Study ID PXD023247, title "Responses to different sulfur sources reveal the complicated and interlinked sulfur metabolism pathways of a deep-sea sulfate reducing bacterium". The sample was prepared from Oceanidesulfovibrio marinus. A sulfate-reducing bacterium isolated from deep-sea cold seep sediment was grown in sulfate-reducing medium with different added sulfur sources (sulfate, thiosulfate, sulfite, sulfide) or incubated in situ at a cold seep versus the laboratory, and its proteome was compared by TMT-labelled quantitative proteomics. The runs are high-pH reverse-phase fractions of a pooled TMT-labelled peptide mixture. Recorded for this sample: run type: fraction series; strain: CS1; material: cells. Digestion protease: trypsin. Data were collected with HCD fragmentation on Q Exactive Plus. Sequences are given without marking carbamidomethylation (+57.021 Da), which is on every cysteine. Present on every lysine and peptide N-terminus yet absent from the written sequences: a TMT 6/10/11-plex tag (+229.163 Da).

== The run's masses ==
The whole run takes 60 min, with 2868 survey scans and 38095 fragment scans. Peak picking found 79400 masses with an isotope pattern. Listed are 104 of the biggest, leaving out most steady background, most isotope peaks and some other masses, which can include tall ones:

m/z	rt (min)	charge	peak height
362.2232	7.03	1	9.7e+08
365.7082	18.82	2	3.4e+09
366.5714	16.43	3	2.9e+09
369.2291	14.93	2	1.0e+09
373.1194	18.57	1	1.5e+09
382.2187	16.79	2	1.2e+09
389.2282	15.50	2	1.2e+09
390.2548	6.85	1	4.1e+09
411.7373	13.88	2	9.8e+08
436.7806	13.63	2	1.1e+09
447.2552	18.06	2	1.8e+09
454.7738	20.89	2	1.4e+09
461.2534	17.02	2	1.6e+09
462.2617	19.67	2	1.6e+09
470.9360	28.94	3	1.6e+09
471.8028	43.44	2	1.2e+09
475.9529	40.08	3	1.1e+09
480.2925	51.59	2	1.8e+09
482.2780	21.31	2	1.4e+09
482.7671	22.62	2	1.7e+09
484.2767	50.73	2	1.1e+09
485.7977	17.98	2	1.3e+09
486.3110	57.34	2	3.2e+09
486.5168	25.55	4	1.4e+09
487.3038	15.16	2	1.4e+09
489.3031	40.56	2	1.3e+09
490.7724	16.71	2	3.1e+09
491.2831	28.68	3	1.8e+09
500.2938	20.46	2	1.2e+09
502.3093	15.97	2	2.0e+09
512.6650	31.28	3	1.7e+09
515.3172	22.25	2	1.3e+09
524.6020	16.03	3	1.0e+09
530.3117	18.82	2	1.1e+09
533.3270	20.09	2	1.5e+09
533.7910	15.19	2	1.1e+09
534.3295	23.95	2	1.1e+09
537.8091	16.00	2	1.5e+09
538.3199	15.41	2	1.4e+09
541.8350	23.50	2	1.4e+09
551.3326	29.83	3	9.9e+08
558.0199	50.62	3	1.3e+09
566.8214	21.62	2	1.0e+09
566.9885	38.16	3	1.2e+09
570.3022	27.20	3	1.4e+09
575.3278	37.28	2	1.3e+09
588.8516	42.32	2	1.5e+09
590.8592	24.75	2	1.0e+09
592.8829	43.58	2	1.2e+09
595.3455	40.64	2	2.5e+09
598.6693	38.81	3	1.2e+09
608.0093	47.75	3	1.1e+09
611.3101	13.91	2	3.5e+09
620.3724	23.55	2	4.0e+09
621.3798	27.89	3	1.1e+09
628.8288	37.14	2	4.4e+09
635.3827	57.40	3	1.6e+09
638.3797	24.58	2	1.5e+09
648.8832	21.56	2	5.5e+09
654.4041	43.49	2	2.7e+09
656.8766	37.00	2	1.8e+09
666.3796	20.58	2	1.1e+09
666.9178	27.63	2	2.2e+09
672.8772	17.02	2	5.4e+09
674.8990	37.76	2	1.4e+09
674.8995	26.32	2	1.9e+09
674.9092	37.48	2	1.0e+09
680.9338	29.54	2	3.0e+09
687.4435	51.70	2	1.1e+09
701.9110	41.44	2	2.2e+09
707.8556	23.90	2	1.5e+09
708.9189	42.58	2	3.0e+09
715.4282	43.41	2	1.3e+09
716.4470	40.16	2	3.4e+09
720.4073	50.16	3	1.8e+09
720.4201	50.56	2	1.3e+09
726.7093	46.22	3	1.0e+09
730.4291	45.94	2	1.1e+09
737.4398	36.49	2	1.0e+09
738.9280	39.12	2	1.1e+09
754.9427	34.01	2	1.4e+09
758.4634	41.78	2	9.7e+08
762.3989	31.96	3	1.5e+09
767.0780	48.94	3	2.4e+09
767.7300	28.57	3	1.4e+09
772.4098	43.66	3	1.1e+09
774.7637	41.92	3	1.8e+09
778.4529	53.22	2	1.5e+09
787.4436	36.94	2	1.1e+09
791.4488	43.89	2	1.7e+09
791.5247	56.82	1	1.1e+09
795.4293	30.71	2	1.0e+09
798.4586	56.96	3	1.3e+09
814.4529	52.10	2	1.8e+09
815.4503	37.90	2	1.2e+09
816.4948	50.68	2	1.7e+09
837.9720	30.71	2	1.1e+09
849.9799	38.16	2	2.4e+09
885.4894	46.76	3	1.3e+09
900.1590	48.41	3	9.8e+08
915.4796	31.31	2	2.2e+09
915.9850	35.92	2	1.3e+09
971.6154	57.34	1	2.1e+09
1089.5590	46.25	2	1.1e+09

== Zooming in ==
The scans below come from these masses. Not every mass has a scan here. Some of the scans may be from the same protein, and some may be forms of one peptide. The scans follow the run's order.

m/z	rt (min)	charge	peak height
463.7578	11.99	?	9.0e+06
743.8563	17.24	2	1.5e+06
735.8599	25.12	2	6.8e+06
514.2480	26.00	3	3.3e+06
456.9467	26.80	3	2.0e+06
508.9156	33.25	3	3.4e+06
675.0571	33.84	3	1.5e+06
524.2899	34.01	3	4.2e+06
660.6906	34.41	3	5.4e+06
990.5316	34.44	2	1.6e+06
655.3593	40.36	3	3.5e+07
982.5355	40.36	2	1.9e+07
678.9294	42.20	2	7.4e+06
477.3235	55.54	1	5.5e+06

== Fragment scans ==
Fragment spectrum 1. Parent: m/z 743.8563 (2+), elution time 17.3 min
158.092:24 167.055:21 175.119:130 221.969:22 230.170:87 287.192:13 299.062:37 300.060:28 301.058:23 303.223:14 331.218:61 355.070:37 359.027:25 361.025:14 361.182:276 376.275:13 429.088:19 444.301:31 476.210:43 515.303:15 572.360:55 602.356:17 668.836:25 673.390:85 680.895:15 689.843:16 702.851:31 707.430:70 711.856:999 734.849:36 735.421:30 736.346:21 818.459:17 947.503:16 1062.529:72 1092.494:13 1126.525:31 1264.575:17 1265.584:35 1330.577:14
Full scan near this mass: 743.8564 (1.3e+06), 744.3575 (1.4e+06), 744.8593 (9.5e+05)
Annotated peaks: prec-CH4SO²⁺ = 711.86, y3 = 361.18, y1 = 175.12, whole tag = 230.17, b7-CH4SO = 1062.53, a4 = 707.43, b1 = 331.22, b3 = 572.36, y4 = 476.21, prec-H2O²⁺ = 734.85, b7 = 1126.53, b2 = 444.30, b4 = 735.42, y1-NH3 = 158.09, b5-CH4SO = 818.46, b6-CH4SO = 947.50, a1 = 303.22, y9-CH4SO = 1092.49
What it could be:
#1 TLQYM[+15.9949]EDGER [99%]

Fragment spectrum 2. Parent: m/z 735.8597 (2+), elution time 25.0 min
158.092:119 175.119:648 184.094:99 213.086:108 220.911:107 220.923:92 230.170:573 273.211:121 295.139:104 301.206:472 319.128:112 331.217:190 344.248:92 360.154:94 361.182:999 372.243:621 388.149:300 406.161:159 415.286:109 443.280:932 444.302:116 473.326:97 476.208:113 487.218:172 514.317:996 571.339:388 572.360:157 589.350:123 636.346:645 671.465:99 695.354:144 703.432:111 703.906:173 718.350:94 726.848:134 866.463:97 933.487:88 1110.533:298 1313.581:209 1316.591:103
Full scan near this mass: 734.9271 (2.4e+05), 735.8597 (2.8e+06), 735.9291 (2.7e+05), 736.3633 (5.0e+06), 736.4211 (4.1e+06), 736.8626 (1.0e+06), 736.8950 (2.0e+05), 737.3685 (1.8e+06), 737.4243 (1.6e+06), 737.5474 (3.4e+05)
Compared with scan 1, this peptide measures about 15.99 Da lighter. Shared peaks include that scan's b1, b2, b3, y1, y3 and y4. Shifted by that mass: that scan's b7 to 1110.53.
Annotated peaks: y3 = 361.18, y1 = 175.12, whole tag = 230.17, b7 = 1110.53, b1 = 331.22, b3 = 572.36, prec-H2O²⁺ = 726.85, y1-NH3 = 158.09, b2 = 444.30, y4 = 476.21, b5 = 866.46
What it could be:
#1 TLQYMEDGER [99%]

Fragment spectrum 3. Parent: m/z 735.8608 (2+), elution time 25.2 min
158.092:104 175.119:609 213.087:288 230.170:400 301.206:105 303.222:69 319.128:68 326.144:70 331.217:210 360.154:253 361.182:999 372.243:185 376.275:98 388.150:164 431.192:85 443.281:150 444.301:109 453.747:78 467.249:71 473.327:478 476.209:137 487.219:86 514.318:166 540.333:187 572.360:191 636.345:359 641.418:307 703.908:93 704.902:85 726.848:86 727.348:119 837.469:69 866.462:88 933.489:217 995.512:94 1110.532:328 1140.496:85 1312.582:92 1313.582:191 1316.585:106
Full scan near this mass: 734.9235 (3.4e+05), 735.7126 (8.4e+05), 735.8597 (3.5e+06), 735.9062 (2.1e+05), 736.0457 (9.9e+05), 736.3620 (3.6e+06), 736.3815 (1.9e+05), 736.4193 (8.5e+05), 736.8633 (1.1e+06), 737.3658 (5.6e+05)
Same precursor as scan 2 and at about the same time. Recurring here: scan 2's b1, b2, b3, b5, b7, y1, y3 and y4.
Annotated peaks: y3 = 361.18, y1 = 175.12, whole tag = 230.17, b7 = 1110.53, b1 = 331.22, b3 = 572.36, y4 = 476.21, prec-NH3²⁺ = 727.35, b2 = 444.30, y1-NH3 = 158.09, b6 = 995.51, b5 = 866.46, prec-H2O²⁺ = 726.85, y9 = 1140.50, a1 = 303.22
What it could be:
#1 TLQYMEDGER [99%]

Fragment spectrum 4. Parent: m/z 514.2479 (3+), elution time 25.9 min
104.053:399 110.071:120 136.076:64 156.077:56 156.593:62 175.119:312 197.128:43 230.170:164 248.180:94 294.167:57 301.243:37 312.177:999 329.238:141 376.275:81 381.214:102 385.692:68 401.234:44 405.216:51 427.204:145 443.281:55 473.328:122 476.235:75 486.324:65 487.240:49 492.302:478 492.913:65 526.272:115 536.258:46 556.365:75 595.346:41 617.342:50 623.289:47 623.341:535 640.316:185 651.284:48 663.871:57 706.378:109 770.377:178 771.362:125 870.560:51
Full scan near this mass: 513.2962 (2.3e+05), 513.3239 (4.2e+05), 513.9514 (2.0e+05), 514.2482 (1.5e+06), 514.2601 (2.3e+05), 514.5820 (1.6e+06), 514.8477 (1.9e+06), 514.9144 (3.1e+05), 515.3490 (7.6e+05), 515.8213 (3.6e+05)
Annotated peaks: y2 = 312.18, b3 = 623.34, b2 = 492.30, imm. M = 104.05, y1 = 175.12, y5 = 640.32, b4 = 770.38, whole tag = 230.17, y3 = 427.20, b1 = 329.24, y6 = 771.36, imm. H = 110.07, y4 = 526.27, b4-CH4SO = 706.38, prec-CH4SO³⁺ = 492.91, imm. Y = 136.08, y2²⁺ = 156.59, y2-H2O = 294.17, y5-NH3 = 623.29, a3 = 595.35, a1 = 301.24
What it could be:
#1 VYMM[+15.9949]MNVDHR [98%]

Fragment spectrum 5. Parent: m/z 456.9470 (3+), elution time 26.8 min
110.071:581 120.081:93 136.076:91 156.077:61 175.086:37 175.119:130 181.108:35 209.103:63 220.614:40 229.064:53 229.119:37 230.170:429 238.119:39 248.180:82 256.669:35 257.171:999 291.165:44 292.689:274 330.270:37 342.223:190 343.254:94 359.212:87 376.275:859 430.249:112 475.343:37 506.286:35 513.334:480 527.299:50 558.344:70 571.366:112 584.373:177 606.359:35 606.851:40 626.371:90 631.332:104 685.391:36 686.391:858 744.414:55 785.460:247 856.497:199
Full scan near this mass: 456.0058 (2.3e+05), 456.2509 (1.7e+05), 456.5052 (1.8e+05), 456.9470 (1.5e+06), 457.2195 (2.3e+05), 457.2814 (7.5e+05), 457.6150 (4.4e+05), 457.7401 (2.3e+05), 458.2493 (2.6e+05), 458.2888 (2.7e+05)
Annotated peaks: y2²⁺ = 257.17, y1 = 376.28, b4 = 686.39, imm. H = 110.07, y2 = 513.33, whole tag = 230.17, y3²⁺ = 292.69, b5 = 785.46, b6 = 856.50, y4²⁺ = 342.22, y3 = 584.37, b3 = 571.37, b1 = 359.21, AH internal = 209.10, LD internal = 229.12, AH-CO internal = 181.11
What it could be:
#1 EVLDVAHK [99%]

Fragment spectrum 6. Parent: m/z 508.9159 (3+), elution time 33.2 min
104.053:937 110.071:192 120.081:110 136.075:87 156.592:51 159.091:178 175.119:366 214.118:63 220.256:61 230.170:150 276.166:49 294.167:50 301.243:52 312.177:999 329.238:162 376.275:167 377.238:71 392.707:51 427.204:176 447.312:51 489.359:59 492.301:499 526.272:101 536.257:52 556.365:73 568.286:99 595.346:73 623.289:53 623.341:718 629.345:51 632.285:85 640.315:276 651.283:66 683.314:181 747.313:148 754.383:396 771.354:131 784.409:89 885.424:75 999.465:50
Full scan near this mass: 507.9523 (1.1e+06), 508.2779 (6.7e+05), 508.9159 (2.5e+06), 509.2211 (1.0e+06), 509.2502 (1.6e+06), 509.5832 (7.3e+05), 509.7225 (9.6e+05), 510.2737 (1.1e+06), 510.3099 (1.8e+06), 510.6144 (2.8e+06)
Against scan 4, the neutral mass is about 16.00 Da lighter. The peaks in common include scan 4's b3, y1, y2, y2²⁺, y3, y4, y5 and y6. Moved by the same mass: scan 4's b4 to 754.38.
Annotated peaks: y2 = 312.18, imm. M = 104.05, b3 = 623.34, b2 = 492.30, b4 = 754.38, y1 = 175.12, y5 = 640.32, imm. H = 110.07, y3 = 427.20, b1 = 329.24, whole tag = 230.17, y6 = 771.35, y4 = 526.27, imm. Y = 136.08, b5 = 885.42, a3 = 595.35, NV internal = 214.12, y5-NH3 = 623.29, a1 = 301.24, y2²⁺ = 156.59, y2-H2O = 294.17, b6 = 999.47
What it could be:
#1 VYMMMNVDHR [99%]

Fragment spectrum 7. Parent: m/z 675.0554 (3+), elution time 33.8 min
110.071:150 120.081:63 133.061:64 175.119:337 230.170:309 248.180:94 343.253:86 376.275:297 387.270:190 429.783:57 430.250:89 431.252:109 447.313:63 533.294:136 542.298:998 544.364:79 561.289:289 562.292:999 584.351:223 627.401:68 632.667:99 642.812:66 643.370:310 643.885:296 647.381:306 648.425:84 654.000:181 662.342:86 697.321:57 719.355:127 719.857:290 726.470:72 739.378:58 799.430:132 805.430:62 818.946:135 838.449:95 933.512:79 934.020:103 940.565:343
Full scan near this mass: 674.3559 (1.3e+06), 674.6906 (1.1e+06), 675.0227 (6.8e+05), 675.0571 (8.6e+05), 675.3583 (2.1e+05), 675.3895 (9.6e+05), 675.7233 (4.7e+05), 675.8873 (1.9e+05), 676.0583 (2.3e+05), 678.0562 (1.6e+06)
Annotated peaks: y9²⁺ = 542.30, b7 = 940.57, y1 = 175.12, whole tag = 230.17, y3 = 387.27, y9-H2O²⁺ = 533.29, b13²⁺ = 818.95, y7 = 799.43, b1 = 343.25, b5 = 726.47, b4 = 627.40
What it could be:
#1 LQGVVVDQRPAEDVIR [90%]

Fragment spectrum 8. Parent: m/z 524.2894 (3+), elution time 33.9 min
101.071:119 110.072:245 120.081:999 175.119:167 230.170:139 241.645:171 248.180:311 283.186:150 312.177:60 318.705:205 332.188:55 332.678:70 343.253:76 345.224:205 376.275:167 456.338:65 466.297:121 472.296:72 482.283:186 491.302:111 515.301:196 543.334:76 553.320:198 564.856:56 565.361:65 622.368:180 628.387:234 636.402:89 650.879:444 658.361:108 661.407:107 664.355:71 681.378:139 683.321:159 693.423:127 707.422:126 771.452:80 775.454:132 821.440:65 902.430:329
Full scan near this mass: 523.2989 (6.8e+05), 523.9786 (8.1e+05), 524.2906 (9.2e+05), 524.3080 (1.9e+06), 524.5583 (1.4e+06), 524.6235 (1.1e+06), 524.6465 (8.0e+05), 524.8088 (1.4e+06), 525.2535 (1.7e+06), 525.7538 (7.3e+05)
Annotated peaks: imm. F = 120.08, imm. H = 110.07, b4 = 628.39, b3 = 515.30, y1 = 175.12, y5 = 683.32, whole tag = 230.17, b5 = 775.45, imm. Q = 101.07, y2 = 312.18
What it could be:
#1 DGILFINQEHR [99%]

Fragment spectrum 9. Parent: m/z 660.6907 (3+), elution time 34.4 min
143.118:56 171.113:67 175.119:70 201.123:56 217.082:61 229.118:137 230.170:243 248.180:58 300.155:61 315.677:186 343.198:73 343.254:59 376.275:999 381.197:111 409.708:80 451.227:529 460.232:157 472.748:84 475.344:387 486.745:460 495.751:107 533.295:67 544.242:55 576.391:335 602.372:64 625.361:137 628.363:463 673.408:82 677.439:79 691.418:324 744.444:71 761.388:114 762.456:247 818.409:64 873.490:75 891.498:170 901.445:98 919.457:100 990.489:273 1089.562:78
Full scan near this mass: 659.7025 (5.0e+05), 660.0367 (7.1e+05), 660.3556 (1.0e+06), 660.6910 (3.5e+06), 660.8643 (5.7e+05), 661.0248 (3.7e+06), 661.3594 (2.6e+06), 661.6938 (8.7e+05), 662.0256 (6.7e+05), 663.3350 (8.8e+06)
Annotated peaks: y1 = 376.28, y2 = 475.34, y3 = 576.39, y4 = 691.42, b8 = 990.49, y5 = 762.46, whole tag = 230.17, y6 = 891.50, VE internal = 229.12, b5 = 761.39, b7 = 919.46, b7-H2O = 901.45, y4-H2O = 673.41, b9 = 1089.56, y6-H2O = 873.49, y5-H2O = 744.44, b3 = 533.30, AV internal = 171.11, b6 = 818.41, DT internal = 217.08, AVE internal = 300.16, AV-CO internal = 143.12, TV internal = 201.12
What it could be:
#1 VM[+15.9949]GPMGTAVEADTVK [99%]

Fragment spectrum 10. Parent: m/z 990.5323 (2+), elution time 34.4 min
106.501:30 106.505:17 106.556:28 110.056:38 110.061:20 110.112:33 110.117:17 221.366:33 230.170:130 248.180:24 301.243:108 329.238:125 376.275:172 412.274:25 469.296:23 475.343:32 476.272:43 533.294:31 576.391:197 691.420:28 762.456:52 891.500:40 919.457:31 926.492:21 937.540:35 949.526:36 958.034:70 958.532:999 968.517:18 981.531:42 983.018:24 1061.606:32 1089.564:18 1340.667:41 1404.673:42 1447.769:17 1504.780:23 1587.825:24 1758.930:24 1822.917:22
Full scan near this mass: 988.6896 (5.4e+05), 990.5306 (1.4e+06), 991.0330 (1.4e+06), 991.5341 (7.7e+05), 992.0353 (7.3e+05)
The same neutral mass as scan 9, at another charge and at about the same time. Shared peaks include scan 9's b7, b9, y1, y2, y3, y4, y5 and y6.
Annotated peaks: prec-CH4SO²⁺ = 958.53, y3 = 576.39, y1 = 376.28, whole tag = 230.17, b1 = 329.24, a1 = 301.24, y5 = 762.46, b2 = 476.27, b12 = 1404.67, prec-H2O²⁺ = 981.53, b12-CH4SO = 1340.67, y6 = 891.50, y2 = 475.34, y8 = 1061.61, b7 = 919.46, b3 = 533.29, y4 = 691.42, b2-CH4SO = 412.27, y14-CH4SO = 1587.83, b3-CH4SO = 469.30, y13 = 1504.78, b8-CH4SO = 926.49, b9 = 1089.56, y12 = 1447.77
What it could be:
#1 VM[+15.9949]GPMGTAVEADTVK [99%]

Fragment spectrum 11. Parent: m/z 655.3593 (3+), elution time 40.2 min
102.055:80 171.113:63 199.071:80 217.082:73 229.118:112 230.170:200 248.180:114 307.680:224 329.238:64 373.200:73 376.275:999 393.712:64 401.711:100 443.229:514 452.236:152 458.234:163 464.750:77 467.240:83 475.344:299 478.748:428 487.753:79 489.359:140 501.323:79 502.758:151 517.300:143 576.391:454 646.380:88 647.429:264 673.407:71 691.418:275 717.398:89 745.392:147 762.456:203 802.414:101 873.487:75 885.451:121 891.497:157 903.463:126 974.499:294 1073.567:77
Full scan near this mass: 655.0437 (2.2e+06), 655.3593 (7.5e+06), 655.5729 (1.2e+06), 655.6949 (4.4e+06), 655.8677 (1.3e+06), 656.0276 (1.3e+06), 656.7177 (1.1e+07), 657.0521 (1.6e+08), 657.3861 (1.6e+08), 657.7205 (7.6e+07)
Compared with scan 10, the neutral mass is about 15.99 Da lighter. The peaks in common include that scan's b1, y1, y2, y3, y4, y5 and y6. Shifted by that mass: that scan's b3 to 517.30, b7 to 903.46, b9 to 1073.57.
Annotated peaks: y1 = 376.28, y3 = 576.39, y2 = 475.34, b8 = 974.50, y4 = 691.42, y5 = 762.46, whole tag = 230.17, y6 = 891.50, b5 = 745.39, b3 = 517.30, b7 = 903.46, b7-H2O = 885.45, VE internal = 229.12, b6 = 802.41, a5 = 717.40, DT-H2O internal = 199.07, imm. E = 102.06, b9 = 1073.57, y6-H2O = 873.49, DT internal = 217.08, y4-H2O = 673.41, b1 = 329.24, AV internal = 171.11
What it could be:
#1 VMGPMGTAVEADTVK [99%]

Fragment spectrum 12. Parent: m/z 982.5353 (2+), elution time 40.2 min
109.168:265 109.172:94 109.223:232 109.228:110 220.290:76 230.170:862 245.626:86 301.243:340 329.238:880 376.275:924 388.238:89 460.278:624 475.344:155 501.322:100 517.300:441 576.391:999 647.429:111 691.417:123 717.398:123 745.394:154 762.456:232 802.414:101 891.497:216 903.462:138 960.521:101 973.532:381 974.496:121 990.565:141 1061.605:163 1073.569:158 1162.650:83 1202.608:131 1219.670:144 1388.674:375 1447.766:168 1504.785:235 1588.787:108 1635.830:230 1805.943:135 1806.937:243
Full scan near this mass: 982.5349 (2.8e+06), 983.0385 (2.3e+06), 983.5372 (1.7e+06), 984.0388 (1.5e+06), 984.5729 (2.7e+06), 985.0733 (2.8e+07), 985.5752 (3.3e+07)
Same neutral mass as scan 11, at another charge and at about the same time. The peaks in common include that scan's b8, b9, y1, y2, y3, y4, y5 and y6.
Annotated peaks: y3 = 576.39, y1 = 376.28, b1 = 329.24, whole tag = 230.17, b2 = 460.28, b3 = 517.30, prec-H2O²⁺ = 973.53, b12 = 1388.67, a1 = 301.24, y13 = 1504.79, y5 = 762.46, y14 = 1635.83, y6 = 891.50, y12 = 1447.77, y8 = 1061.61, b9 = 1073.57, y2 = 475.34, b5 = 745.39, y10 = 1219.67, y7 = 990.57, b7 = 903.46, b10 = 1202.61, y4 = 691.42, a5 = 717.40, b8 = 974.50, b14 = 1588.79, b6 = 802.41, y9 = 1162.65
What it could be:
#1 VMGPMGTAVEADTVK [99%]

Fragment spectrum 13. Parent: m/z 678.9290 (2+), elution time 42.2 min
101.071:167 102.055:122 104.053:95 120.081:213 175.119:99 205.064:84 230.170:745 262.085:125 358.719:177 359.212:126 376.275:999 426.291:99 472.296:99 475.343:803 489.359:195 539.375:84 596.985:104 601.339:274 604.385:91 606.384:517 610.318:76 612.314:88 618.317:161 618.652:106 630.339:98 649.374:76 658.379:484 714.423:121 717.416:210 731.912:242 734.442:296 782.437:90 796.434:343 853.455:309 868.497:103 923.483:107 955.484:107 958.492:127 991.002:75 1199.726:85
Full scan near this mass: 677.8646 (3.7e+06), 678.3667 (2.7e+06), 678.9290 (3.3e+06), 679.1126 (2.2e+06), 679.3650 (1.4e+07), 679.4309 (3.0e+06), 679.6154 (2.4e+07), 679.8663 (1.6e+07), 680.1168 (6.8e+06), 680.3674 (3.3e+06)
Annotated peaks: y1 = 376.28, whole tag = 230.17, y2 = 489.36, b6 = 868.50, b2 = 426.29, y3 = 604.39, b3 = 539.38
What it could be:
#1 PVLVDDLK [99%]

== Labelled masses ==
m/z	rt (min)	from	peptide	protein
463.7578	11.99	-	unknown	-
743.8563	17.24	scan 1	TLQYM[+15.9949]EDGER	histidine kinase (A0ABX6NI29)
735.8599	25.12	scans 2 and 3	TLQYMEDGER	histidine kinase (A0ABX6NI29)
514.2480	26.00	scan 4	VYMM[+15.9949]MNVDHR	Thiamine-binding protein (A0A6P1ZE65)
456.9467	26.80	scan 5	EVLDVAHK	Thiamine-binding protein (A0A6P1ZE65)
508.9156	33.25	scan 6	VYMMMNVDHR	Thiamine-binding protein (A0A6P1ZE65)
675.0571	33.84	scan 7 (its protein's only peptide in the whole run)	LQGVVVDQRPAEDVIR	DNA adenine methylase (A0ABX6NK62) (rests on one peptide)
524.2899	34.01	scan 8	DGILFINQEHR	histidine kinase (A0ABX6NI29)
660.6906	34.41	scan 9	VM[+15.9949]GPMGTAVEADTVK	Thiamine-binding protein (A0A6P1ZE65)
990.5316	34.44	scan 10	VM[+15.9949]GPMGTAVEADTVK	Thiamine-binding protein (A0A6P1ZE65)
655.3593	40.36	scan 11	VMGPMGTAVEADTVK	Thiamine-binding protein (A0A6P1ZE65)
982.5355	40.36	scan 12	VMGPMGTAVEADTVK	Thiamine-binding protein (A0A6P1ZE65)
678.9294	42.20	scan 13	PVLVDDLK	histidine kinase (A0ABX6NI29)
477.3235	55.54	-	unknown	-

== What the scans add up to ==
- Scans 1, 2, 3, 8 and 13: 3 peptides of histidine kinase (E8L03_15825, A0ABX6NI29). These scans cover residues 294-303, 701-711 and 1178-1185 of its 1200 residues.
- Scans 4, 5, 6, 9, 10, 11 and 12: 3 peptides of Thiamine-binding protein (DQK91_14970, A0A6P1ZE65). These scans cover residues 37-59 and 71-80 of its 103 residues.